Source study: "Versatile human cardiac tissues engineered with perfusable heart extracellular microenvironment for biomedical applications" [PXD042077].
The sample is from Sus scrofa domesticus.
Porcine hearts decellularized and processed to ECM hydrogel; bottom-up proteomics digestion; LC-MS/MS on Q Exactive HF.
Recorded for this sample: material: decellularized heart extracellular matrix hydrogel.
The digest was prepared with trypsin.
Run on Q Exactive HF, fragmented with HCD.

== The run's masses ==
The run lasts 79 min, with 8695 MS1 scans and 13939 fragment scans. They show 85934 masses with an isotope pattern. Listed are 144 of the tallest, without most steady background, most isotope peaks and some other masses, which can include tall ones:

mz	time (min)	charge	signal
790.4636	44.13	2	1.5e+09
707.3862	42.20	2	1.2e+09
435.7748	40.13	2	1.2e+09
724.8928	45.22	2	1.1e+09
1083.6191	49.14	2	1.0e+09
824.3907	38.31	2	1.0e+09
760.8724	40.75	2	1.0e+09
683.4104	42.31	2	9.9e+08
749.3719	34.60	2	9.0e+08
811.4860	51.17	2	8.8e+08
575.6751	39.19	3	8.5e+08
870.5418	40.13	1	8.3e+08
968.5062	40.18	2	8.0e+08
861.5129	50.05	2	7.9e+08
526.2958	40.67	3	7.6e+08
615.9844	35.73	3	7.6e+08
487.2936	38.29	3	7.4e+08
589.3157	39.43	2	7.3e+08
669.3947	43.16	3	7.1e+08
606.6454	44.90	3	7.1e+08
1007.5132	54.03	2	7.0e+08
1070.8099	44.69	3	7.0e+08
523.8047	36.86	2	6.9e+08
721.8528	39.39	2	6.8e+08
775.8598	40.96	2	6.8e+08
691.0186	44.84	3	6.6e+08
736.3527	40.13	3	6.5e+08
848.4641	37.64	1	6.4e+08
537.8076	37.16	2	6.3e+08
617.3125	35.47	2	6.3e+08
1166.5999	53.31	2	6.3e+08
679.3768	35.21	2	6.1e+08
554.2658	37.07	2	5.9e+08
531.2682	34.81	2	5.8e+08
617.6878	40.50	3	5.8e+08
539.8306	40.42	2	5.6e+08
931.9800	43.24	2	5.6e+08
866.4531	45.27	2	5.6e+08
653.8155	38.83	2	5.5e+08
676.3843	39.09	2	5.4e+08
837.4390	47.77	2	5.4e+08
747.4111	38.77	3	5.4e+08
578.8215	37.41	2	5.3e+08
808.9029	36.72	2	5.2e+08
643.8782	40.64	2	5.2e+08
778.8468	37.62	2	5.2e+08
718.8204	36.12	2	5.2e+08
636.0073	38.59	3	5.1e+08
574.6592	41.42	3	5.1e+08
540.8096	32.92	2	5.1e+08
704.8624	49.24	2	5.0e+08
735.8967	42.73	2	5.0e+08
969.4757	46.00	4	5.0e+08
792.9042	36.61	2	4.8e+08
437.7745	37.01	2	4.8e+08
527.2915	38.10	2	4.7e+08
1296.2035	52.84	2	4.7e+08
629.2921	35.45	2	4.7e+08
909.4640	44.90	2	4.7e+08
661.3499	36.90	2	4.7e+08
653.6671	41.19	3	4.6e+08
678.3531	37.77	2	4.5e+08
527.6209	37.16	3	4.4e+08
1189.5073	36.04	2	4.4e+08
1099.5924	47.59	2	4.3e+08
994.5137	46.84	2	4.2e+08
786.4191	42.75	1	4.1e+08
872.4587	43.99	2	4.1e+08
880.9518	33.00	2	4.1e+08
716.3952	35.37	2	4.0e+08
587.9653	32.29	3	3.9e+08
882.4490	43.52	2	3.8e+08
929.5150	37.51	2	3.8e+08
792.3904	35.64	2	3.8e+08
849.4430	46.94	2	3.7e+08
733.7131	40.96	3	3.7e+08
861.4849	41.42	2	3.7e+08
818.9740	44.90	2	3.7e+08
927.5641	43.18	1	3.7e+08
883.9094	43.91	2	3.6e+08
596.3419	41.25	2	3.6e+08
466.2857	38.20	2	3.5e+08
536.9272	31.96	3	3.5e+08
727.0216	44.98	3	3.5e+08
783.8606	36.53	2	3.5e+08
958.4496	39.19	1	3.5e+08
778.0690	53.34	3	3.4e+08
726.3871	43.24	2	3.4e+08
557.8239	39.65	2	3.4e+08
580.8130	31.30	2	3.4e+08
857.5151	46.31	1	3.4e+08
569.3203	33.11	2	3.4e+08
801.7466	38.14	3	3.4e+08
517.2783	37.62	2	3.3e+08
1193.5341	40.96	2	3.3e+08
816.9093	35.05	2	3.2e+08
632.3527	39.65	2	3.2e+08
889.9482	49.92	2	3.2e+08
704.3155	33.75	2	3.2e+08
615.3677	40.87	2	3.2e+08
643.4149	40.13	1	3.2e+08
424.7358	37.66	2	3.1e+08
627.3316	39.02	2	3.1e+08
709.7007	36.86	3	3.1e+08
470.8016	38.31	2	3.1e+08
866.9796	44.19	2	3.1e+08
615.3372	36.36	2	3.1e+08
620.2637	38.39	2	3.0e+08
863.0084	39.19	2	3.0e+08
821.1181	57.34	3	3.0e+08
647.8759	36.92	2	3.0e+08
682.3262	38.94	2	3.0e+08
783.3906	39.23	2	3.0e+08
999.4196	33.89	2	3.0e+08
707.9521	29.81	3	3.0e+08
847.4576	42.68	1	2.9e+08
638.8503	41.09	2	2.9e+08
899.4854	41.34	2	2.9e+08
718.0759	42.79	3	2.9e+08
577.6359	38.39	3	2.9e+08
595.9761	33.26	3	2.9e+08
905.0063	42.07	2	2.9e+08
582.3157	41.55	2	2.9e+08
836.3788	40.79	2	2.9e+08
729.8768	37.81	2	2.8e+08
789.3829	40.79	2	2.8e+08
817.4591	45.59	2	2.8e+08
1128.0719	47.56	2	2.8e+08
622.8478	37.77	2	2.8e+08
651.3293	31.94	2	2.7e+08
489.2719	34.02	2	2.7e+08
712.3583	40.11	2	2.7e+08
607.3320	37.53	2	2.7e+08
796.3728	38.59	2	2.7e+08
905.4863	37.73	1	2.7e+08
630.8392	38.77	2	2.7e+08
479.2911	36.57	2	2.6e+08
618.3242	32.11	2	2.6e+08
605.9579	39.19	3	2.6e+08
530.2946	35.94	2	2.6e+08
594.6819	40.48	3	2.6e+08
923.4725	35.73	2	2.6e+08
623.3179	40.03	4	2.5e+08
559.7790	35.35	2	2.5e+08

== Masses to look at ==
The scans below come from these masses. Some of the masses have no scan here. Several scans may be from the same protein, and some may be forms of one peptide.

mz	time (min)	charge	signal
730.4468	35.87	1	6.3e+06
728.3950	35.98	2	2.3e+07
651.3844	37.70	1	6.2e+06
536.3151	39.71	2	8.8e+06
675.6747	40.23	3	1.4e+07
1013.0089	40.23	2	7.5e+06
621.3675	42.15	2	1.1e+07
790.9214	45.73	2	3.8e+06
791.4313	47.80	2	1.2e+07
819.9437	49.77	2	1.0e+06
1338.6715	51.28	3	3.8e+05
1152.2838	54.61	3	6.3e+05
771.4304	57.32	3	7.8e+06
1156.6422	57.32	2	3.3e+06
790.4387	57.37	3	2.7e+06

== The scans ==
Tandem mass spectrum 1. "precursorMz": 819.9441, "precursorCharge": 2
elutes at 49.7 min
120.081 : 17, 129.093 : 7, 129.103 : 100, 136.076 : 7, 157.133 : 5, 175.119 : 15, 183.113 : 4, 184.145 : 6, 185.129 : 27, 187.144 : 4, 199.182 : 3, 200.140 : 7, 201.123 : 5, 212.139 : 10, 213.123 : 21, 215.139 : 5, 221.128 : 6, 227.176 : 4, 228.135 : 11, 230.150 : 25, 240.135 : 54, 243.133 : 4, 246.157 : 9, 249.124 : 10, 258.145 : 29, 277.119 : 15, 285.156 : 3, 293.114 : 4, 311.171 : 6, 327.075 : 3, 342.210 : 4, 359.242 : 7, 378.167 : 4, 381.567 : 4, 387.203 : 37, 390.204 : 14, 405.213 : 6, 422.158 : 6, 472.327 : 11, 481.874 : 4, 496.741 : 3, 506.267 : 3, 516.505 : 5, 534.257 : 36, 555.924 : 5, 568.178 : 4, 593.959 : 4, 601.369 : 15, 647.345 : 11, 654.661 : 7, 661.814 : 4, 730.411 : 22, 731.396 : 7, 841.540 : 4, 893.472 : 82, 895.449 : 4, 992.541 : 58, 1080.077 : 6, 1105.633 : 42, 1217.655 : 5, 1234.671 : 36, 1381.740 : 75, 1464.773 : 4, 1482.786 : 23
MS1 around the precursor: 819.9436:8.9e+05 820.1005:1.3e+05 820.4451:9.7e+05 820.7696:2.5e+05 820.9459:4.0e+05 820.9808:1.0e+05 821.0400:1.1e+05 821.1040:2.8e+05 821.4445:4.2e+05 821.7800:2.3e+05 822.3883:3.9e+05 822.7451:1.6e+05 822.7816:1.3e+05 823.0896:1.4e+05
What each peak is: 175.119: y1 | 246.157: y2 | 359.242: y3 | 472.327: y4 | 601.369: y5 | 730.411: y6 | 893.472: y7 | 992.541: y8 | 1105.633: y9 | 1234.671: y10 | 1381.740: y11 | 1482.786: y12 | 258.145: b2 | 405.213: b3 | 534.257: b4 | 647.345: b5 | 1464.773: b12 | 342.210: y3-NH3 | 1217.655: y10-NH3 | 240.135: b2-H2O | 387.203: b3-H2O | 129.103: a1 | 230.150: a2 | 157.133: internal LA-CO | 185.129: internal LA | 199.182: internal LL-CO | 215.139: internal EL-CO | 221.128: internal TF-CO | 227.176: internal LL | 243.133: internal EL | 249.124: internal TF | 277.119: internal FE | 293.114: internal YE | 378.167: internal TFE | 390.204: internal FEL | 422.158: internal YEE | 120.081: immonium F | 136.076: immonium Y
ID: [Carbamidomethyl]-VTFELVYEELLAR, 85%

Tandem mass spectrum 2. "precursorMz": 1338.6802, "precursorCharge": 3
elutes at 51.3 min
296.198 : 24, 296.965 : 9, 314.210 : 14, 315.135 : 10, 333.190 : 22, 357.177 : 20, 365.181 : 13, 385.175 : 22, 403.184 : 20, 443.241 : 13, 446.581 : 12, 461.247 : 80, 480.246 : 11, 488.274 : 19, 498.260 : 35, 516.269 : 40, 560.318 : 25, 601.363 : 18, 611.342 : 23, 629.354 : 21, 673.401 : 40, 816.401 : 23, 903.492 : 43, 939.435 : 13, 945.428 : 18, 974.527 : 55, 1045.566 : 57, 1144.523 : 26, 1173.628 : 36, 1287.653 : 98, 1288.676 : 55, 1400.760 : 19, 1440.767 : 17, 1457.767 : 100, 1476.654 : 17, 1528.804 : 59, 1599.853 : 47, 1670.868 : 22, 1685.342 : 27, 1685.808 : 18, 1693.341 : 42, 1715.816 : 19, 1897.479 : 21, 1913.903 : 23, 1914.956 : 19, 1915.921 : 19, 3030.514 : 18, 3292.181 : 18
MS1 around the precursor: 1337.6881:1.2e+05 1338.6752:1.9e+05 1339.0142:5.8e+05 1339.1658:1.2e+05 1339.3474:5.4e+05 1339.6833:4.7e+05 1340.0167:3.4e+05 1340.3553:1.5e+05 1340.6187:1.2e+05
What each peak is: 333.190: y3 | 461.247: y4 | 560.318: y5 | 673.401: y6 | 903.492: y8 | 974.527: y9 | 1045.566: y10 | 1173.628: y11 | 1287.653: y12 | 1400.760: y13 | 1457.767: y14 | 1528.804: y15 | 1599.853: y16 | 1670.868: y17 | 1693.341: y33^2 | 314.210: b3 | 516.269: b5 | 629.354: b6 | 443.241: y4-H2O | 1440.767: y14-NH3 | 296.198: b3-H2O | 498.260: b5-H2O | 611.342: b6-H2O | 488.274: a5 | 357.177: internal LNE | 403.184: internal LSDS
ID: LLSDSLPPSTGTFQEAQSQLNEAAAGLNQAATELVQASR, 90%

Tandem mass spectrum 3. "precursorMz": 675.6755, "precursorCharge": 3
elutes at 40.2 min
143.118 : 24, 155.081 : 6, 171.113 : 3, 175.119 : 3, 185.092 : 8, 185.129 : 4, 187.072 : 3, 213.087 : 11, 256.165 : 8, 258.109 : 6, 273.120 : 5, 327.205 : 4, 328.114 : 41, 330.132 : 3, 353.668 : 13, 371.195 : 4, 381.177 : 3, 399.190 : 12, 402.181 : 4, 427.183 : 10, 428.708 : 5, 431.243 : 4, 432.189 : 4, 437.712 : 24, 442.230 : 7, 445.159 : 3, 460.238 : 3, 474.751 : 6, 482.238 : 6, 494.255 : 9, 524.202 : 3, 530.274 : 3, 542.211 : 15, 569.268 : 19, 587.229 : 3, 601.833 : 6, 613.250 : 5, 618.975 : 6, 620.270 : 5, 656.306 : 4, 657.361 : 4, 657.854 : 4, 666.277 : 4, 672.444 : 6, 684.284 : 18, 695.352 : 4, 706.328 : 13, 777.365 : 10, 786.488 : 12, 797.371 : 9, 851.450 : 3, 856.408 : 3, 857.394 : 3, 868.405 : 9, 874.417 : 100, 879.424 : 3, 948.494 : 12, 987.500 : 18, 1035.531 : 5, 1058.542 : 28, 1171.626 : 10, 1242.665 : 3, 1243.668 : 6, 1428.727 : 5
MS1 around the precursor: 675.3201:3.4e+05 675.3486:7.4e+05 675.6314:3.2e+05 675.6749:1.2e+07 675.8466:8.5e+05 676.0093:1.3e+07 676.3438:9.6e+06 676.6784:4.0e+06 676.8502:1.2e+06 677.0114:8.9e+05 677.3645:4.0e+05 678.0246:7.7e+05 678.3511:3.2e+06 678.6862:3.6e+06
What each peak is: 175.119: y1 | 482.238: y4 | 569.268: y5 | 706.328: y6 | 353.668: y6^2 | 777.365: y7 | 874.417: y8 | 437.712: y8^2 | 987.500: y9 | 494.255: y9^2 | 1058.542: y10 | 1171.626: y11 | 1242.665: y12 | 1428.727: y14 | 879.424: y17^2 | 618.975: y18^3 | 171.113: b2 | 856.408: y8-H2O | 857.394: y8-NH3 | 428.708: y8-H2O^2 | 143.118: a2 | 185.092: internal PD-CO | 185.129: internal AL | 187.072: internal DA | 213.087: internal PD | 256.165: internal AAL | 258.109: internal DAA | 327.205: internal AALA | 328.114: internal PDD | 330.132: internal DDV | 371.195: internal DAAL | 427.183: internal PDDV | 445.159: internal DDVD | 542.211: internal PDDVD | 613.250: internal PDDVDA
ID: GIPDDVDAALALPAHSYSGR, 99%

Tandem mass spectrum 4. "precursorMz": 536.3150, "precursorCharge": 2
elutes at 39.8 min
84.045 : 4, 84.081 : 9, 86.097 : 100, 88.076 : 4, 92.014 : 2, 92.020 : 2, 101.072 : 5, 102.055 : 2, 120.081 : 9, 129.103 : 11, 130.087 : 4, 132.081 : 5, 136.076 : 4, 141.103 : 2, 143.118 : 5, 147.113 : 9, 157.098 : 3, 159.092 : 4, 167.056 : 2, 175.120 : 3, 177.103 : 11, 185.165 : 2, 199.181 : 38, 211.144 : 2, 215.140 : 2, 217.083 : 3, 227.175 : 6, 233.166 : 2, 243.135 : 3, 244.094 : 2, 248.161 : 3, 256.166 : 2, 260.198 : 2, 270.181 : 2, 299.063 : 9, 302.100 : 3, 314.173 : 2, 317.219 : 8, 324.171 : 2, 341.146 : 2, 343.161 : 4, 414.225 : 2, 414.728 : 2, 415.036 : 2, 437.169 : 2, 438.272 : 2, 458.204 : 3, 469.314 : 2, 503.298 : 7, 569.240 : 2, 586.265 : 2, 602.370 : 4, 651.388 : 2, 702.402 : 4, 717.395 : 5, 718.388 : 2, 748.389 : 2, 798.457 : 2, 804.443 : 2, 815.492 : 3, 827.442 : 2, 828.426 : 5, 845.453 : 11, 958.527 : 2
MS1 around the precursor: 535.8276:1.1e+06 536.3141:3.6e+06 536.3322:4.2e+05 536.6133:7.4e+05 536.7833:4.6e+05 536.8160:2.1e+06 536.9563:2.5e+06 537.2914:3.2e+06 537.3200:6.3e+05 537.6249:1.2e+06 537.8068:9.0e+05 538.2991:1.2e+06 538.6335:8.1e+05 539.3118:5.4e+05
What each peak is: 147.113: y1 | 260.198: y2 | 317.219: y3 | 503.298: y4 | 602.370: y5 | 717.395: y6 | 845.453: y7 | 227.175: b2 | 129.103: y1-H2O | 130.087: y1-NH3 | 827.442: y7-H2O | 828.426: y7-NH3 | 414.225: y7-H2O^2 | 199.181: a2 | 244.094: internal QD | 343.161: internal QDV | 458.204: internal DVWG | 84.045: immonium Q-NH3 | 84.081: immonium K-NH3 | 86.097: immonium L/I | 101.072: immonium Q | 159.092: immonium W
ID: LIQDVWGIK, 99%

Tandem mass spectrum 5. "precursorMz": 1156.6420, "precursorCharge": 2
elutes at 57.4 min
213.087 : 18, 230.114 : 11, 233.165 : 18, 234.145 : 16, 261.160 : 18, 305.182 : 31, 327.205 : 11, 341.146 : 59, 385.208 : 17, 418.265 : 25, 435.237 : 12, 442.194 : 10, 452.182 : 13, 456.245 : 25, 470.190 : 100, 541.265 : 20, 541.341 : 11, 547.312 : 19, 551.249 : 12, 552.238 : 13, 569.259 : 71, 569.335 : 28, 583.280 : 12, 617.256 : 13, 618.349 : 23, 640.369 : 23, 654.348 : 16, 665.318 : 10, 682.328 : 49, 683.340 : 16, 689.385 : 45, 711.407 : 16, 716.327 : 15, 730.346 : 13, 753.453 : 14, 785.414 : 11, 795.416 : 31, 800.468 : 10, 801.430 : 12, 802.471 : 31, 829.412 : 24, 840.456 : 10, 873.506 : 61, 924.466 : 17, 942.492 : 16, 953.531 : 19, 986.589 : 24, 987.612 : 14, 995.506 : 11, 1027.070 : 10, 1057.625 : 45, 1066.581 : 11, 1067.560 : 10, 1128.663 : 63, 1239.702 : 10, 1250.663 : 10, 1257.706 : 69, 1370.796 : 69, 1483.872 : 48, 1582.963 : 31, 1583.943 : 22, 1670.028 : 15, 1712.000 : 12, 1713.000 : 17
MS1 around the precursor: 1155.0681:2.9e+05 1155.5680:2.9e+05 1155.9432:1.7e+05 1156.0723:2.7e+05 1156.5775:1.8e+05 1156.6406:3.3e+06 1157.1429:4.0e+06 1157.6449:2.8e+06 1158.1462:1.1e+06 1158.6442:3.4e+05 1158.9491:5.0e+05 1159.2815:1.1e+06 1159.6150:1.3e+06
What each peak is: 234.145: y2 | 305.182: y3 | 418.265: y4 | 547.312: y5 | 618.349: y6 | 689.385: y7 | 802.471: y8 | 873.506: y9 | 986.589: y10 | 1057.625: y11 | 1128.663: y12 | 1257.706: y13 | 1370.796: y14 | 1483.872: y15 | 1582.963: y16 | 1712.000: y17 | 261.160: b2 | 730.346: b6 | 829.412: b7 | 942.492: b8 | 1239.702: y13-H2O | 583.280: b5-H2O | 233.165: a2 | 213.087: internal PD | 327.205: internal AALA | 341.146: internal PDQ | 385.208: internal LEAA | 470.190: internal PDQE | 569.259: internal PDQEV | 1713.000: y17 isotope
ID: IFPDQEVLLEAALALAAEIASK, 99%

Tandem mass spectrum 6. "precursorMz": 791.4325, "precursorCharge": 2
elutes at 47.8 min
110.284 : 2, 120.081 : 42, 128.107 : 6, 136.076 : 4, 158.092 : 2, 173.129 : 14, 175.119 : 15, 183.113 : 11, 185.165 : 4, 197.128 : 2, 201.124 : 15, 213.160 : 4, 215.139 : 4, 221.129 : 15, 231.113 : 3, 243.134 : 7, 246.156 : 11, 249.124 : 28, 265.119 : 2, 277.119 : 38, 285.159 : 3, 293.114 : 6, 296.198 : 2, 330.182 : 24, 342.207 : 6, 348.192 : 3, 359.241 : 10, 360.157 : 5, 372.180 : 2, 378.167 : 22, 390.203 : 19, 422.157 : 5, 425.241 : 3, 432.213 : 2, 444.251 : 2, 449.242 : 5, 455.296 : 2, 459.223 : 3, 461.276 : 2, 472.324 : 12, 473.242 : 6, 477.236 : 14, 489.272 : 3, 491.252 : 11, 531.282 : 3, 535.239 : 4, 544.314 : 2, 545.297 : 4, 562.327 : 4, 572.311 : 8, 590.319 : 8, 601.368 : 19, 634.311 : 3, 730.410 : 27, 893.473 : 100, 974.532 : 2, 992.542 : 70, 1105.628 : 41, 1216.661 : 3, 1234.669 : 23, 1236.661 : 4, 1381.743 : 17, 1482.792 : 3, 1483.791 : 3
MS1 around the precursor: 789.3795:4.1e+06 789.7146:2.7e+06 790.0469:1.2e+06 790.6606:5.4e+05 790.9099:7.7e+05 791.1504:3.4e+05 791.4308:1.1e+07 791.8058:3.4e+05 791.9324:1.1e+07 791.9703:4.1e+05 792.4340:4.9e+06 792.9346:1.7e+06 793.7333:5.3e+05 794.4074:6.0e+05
Against scan 1, the neutral mass is about 57.02 Da lighter. Recurring here: that scan's y5, y6, y7, y8, y9, y10, y11 and y12. Moved by the same mass: scan 1's b2 to 201.124, b3 to 348.192, b4 to 477.236, b5 to 590.319.
What each peak is: 175.119: y1 | 246.156: y2 | 359.241: y3 | 472.324: y4 | 601.368: y5 | 730.410: y6 | 893.473: y7 | 992.542: y8 | 1105.628: y9 | 1234.669: y10 | 1381.743: y11 | 1482.792: y12 | 201.124: b2 | 348.192: b3 | 477.236: b4 | 590.319: b5 | 158.092: y1-NH3 | 455.296: y4-NH3 | 974.532: y8-H2O | 544.314: y9-H2O^2 | 1216.661: y10-H2O | 183.113: b2-H2O | 330.182: b3-H2O | 459.223: b4-H2O | 572.311: b5-H2O | 173.129: a2 | 449.242: a4 | 562.327: a5 | 185.165: internal LV-CO | 213.160: internal LV | 215.139: internal EL-CO | 221.129: internal TF-CO | 231.113: internal TF-H2O | 243.134: internal EL | 249.124: internal TF | 265.119: internal YE-CO | 277.119: internal FE | 293.114: internal YE | 360.157: internal TFE-H2O | 372.180: internal EEL | 378.167: internal TFE | 390.203: internal FEL | 422.157: internal YEE | 489.272: internal FELV | 491.252: internal TFEL | 535.239: internal YEEL | 120.081: immonium F | 136.076: immonium Y | 1483.791: y12 isotope
ID: VTFELVYEELLAR, 99%

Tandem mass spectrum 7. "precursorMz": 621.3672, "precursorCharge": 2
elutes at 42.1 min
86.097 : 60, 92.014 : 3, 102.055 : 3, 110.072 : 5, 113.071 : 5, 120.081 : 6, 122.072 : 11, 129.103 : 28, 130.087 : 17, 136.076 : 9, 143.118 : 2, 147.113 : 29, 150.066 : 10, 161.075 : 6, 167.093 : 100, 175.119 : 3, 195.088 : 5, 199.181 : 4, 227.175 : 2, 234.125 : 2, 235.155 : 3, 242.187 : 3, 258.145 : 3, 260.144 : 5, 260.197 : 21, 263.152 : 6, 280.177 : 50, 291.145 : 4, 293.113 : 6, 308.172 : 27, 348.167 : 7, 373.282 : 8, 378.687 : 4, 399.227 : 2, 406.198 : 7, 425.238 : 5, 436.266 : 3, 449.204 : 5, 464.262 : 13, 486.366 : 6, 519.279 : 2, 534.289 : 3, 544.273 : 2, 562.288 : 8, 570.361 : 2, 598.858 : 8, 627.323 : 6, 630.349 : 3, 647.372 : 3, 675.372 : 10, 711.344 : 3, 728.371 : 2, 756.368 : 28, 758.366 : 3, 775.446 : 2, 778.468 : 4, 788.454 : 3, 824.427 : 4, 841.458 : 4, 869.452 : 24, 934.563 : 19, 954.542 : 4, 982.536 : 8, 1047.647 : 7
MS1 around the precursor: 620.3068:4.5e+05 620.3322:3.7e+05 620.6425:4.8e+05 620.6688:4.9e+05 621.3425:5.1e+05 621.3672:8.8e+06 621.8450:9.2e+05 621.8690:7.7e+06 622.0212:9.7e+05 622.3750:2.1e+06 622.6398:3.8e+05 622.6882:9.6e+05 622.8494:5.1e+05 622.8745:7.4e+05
What each peak is: 147.113: y1 | 260.197: y2 | 373.282: y3 | 486.366: y4 | 778.468: y6 | 934.563: y8 | 1047.647: y9 | 195.088: b1 | 308.172: b2 | 464.262: b4 | 627.323: b5 | 756.368: b6 | 378.687: b6^2 | 869.452: b7 | 982.536: b8 | 129.103: y1-H2O | 130.087: y1-NH3 | 242.187: y2-H2O | 167.093: a1 | 280.177: a2 | 436.266: a4 | 728.371: a6 | 841.458: a7 | 954.542: a8 | 199.181: internal LL-CO | 227.175: internal LL | 293.113: internal YE | 406.198: internal YEL | 449.204: internal GVYE | 519.279: internal YELL | 86.097: immonium L/I | 102.055: immonium E | 110.072: immonium H | 136.076: immonium Y
ID: [Carbamidomethyl]-HLGVYELLLK, 55%; alternatively H[Carbamidomethyl]LGVYELLLK, 35%

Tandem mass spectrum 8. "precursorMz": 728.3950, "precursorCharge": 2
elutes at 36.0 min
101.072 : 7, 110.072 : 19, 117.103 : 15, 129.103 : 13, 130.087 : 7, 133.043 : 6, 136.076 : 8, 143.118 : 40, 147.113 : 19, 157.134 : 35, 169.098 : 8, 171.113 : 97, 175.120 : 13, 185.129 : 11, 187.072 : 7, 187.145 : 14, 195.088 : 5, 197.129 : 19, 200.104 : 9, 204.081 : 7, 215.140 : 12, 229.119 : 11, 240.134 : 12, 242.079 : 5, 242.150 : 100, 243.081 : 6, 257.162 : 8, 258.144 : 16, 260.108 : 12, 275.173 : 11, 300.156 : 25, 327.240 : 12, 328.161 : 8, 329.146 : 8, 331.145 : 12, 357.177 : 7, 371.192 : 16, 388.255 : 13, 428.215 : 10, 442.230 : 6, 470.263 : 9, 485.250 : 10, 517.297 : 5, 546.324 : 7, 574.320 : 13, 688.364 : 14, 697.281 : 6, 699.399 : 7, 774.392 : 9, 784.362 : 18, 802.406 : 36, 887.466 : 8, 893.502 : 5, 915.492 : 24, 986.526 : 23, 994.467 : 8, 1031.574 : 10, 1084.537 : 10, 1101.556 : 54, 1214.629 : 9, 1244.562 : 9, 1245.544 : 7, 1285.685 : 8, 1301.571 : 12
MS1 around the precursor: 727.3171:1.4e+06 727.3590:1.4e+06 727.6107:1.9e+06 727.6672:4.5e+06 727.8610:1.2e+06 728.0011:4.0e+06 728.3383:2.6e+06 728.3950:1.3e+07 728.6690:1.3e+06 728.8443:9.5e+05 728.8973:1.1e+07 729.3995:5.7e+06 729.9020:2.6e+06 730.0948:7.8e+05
What each peak is: 147.113: y1 | 275.173: y2 | 388.255: y3 | 517.297: y4 | 574.320: y5 | 688.364: y6 | 802.406: y7 | 915.492: y8 | 986.526: y9 | 1101.556: y10 | 1214.629: y11 | 1285.685: y12 | 171.113: b2 | 242.150: b3 | 470.263: b5 | 129.103: y1-H2O | 130.087: y1-NH3 | 257.162: y2-H2O | 258.144: y2-NH3 | 485.250: y9-NH3^2 | 1084.537: y10-NH3 | 143.118: a2 | 157.134: internal AI-CO | 185.129: internal AI | 187.072: internal DA | 229.119: internal ID | 300.156: internal AID | 371.192: internal ELQ | 428.215: internal GELQ | 101.072: immonium Q
ID: VAAIDALNNGELQK, 99%

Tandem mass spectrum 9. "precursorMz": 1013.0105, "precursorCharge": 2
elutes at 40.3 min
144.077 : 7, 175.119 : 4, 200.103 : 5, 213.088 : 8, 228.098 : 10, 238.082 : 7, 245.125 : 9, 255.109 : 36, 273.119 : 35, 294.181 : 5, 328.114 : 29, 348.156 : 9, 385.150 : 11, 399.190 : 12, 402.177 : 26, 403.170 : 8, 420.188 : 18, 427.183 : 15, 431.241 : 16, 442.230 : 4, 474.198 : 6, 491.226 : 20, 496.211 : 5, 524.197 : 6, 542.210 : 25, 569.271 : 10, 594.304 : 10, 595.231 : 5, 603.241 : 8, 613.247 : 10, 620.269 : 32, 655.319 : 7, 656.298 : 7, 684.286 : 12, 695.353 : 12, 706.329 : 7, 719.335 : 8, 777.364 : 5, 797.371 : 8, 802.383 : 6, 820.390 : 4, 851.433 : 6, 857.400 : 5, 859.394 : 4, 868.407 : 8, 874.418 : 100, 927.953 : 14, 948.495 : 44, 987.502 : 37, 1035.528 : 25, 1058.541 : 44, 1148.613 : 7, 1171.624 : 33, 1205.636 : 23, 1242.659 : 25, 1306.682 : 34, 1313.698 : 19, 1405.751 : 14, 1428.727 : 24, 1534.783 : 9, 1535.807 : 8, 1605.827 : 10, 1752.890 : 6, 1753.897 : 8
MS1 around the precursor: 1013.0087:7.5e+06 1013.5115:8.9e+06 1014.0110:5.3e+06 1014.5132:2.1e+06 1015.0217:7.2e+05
The same neutral mass as scan 3, at another charge and at about the same time. Shared peaks include that scan's y6, y7, y8, y9, y10, y11, y12 and y14.
What each peak is: 175.119: y1 | 569.271: y5 | 706.329: y6 | 777.364: y7 | 874.418: y8 | 987.502: y9 | 1058.541: y10 | 1171.624: y11 | 1242.659: y12 | 1313.698: y13 | 1428.727: y14 | 927.953: y18^2 | 857.400: y8-NH3 | 328.114: internal PDD | 427.183: internal PDDV | 542.210: internal PDDVD | 613.247: internal PDDVDA
ID: GIPDDVDAALALPAHSYSGR, 99%

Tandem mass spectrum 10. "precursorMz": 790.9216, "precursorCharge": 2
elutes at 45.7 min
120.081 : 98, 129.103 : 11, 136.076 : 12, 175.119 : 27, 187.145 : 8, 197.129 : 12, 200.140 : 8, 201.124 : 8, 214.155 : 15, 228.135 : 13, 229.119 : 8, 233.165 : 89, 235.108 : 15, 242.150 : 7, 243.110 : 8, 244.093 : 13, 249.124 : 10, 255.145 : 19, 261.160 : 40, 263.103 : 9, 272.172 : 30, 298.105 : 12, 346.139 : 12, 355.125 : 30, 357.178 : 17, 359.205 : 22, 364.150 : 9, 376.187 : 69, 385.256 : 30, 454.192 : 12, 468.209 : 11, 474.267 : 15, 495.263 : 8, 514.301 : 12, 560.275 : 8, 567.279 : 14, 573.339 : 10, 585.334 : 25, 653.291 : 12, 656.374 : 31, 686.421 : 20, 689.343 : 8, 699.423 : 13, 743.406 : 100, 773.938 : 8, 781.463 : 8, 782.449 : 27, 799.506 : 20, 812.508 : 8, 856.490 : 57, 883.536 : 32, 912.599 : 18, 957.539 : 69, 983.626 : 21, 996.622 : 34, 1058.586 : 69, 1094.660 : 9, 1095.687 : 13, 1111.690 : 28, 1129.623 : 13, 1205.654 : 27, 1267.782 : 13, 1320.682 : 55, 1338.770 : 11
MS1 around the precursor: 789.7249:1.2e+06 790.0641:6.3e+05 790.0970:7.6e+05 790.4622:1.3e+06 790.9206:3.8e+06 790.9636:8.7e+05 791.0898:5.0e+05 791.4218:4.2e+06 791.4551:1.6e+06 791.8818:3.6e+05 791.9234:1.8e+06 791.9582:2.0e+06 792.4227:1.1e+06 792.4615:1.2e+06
What each peak is: 175.119: y1 | 272.172: y2 | 385.256: y3 | 514.301: y4 | 585.334: y5 | 656.374: y6 | 743.406: y7 | 856.490: y8 | 957.539: y9 | 1058.586: y10 | 1205.654: y11 | 1320.682: y12 | 261.160: b2 | 376.187: b3 | 255.145: y2-NH3 | 233.165: a2 | 201.124: internal LS | 229.119: internal LD | 235.108: internal DF-CO | 249.124: internal FT | 263.103: internal DF | 346.139: internal DFT-H2O | 364.150: internal DFT | 120.081: immonium F
ID: FLDFTTLSAAELPR, 99%

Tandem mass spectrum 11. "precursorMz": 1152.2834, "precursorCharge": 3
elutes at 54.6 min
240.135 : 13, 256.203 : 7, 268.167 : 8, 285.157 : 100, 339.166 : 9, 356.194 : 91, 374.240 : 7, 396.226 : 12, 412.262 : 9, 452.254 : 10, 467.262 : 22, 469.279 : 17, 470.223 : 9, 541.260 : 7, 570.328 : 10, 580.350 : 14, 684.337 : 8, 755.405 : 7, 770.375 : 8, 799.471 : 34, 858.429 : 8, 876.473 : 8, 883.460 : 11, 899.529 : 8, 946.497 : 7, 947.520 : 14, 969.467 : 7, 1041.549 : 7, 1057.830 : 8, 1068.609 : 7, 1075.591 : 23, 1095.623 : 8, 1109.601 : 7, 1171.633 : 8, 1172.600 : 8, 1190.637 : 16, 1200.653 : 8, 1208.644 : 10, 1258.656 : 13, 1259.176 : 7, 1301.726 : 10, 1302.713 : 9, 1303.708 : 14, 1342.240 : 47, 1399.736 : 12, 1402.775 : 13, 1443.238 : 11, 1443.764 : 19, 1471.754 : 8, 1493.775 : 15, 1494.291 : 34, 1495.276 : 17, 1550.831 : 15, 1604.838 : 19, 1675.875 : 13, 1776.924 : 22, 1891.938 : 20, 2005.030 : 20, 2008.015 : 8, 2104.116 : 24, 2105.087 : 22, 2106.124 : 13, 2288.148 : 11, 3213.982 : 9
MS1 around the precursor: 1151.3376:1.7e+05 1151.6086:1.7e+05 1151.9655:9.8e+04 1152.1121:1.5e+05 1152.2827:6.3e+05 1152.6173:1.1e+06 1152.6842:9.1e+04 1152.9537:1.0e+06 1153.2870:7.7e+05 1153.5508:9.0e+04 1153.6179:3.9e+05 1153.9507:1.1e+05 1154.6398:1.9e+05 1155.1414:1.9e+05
What each peak is: 876.473: y8 | 947.520: y9 | 1075.591: y10 | 1190.637: y11 | 1303.708: y12 | 1402.775: y13 | 1604.838: y15 | 1675.875: y16 | 1776.924: y17 | 1891.938: y18 | 946.497: y18^2 | 2005.030: y19 | 2104.116: y20 | 1208.644: y23^2 | 1342.240: y26^2 | 1399.736: y27^2 | 1443.238: y28^2 | 1493.775: y29^2 | 285.157: b3 | 356.194: b4 | 469.279: b5 | 570.328: b6 | 1172.600: y11-H2O | 268.167: internal PAV | 396.226: internal PAVQ | 467.262: internal PAVQA | 580.350: internal PAVQAI
ID: [Carbamidomethyl]-GVAALTSDPAVQAIVLDTASDVLDKASSLIEEAK, 70%

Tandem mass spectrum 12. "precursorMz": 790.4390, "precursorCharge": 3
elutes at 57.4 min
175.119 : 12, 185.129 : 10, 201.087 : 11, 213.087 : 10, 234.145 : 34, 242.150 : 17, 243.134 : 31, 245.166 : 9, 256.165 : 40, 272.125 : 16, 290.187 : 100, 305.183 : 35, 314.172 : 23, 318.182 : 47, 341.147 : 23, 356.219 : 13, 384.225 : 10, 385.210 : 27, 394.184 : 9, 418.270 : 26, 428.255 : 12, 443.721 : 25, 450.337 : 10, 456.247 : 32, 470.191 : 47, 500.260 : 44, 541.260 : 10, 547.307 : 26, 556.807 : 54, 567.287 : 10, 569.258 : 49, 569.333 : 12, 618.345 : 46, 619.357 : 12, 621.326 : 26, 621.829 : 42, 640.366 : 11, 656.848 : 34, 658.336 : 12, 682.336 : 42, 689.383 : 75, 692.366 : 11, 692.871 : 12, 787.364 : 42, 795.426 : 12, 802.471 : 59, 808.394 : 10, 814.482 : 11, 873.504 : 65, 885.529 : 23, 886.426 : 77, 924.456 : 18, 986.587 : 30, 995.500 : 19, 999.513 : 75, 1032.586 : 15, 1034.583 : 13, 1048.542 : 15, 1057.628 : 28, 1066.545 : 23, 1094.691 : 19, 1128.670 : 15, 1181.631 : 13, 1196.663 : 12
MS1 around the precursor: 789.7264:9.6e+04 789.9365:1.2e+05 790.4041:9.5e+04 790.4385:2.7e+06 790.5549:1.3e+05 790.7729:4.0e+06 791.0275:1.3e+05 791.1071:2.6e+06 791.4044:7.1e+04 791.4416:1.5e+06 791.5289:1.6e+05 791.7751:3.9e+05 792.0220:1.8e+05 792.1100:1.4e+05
Compared with scan 5, this peptide measures about 57.03 Da heavier. Recurring here: scan 5's y5, y6, y7, y8, y9, y10, y11 and y12. Shifted by that mass: scan 5's b2 to 318.182, b6 to 787.364, b7 to 886.426, b8 to 999.513.
What each peak is: 234.145: y2 | 305.183: y3 | 418.270: y4 | 547.307: y5 | 618.345: y6 | 689.383: y7 | 802.471: y8 | 873.504: y9 | 986.587: y10 | 1057.628: y11 | 1128.670: y12 | 318.182: b2 | 787.364: b6 | 886.426: b7 | 999.513: b8 | 428.255: y9-H2O^2 | 290.187: a2 | 185.129: internal AL | 201.087: internal EA | 213.087: internal PD | 243.134: internal LE | 256.165: internal AAL | 272.125: internal EAA | 314.172: internal LEA | 341.147: internal PDQ | 356.219: internal LLE | 385.210: internal LEAA | 470.191: internal PDQE | 569.258: internal PDQEV
ID: [Carbamidomethyl]-IFPDQEVLLEAALALAAEIASK, 60%

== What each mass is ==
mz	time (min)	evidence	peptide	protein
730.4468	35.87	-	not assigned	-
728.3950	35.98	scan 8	VAAIDALNNGELQK	ST13
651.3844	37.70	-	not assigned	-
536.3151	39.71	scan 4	LIQDVWGIK	VTN
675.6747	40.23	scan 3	GIPDDVDAALALPAHSYSGR	VTN
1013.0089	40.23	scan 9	GIPDDVDAALALPAHSYSGR	VTN
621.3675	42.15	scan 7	[Carbamidomethyl]-HLGVYELLLK (site uncertain)	Inter-alpha-trypsin inhibitor heavy chain H4 isoform 1 (A0A480IL91)
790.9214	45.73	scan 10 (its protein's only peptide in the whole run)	FLDFTTLSAAELPR	RFTN1 (rests on one peptide)
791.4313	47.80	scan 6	VTFELVYEELLAR	Inter-alpha-trypsin inhibitor heavy chain H4 isoform 1 (A0A480IL91)
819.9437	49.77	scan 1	[Carbamidomethyl]-VTFELVYEELLAR	Inter-alpha-trypsin inhibitor heavy chain H4 isoform 1 (A0A480IL91)
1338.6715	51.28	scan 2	LLSDSLPPSTGTFQEAQSQLNEAAAGLNQAATELVQASR	Talin-1 (A0A480QBY4)
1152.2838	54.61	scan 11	[Carbamidomethyl]-GVAALTSDPAVQAIVLDTASDVLDKASSLIEEAK (uncertain)	Talin-1 (A0A480QBY4), if the peptide is right
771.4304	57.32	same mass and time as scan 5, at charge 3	IFPDQEVLLEAALALAAEIASK	Delta(3,5)-Delta(2,4)-dienoyl-CoA isomerase, mitochondrial (A0A8D1XL17)
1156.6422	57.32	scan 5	IFPDQEVLLEAALALAAEIASK	Delta(3,5)-Delta(2,4)-dienoyl-CoA isomerase, mitochondrial (A0A8D1XL17)
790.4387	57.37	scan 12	[Carbamidomethyl]-IFPDQEVLLEAALALAAEIASK (uncertain)	Delta(3,5)-Delta(2,4)-dienoyl-CoA isomerase, mitochondrial (A0A8D1XL17), if the peptide is right

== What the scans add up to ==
- Scans 1, 6 and 7: 2 peptides of Inter-alpha-trypsin inhibitor heavy chain H4 isoform 1 (A0A480IL91). These scans cover residues 140-162 of its 925 residues.
- Scans 3, 4 and 9: 2 peptides of Vitronectin (VTN, P48819). These scans cover residues 172-180 and 226-245 of its 459 residues.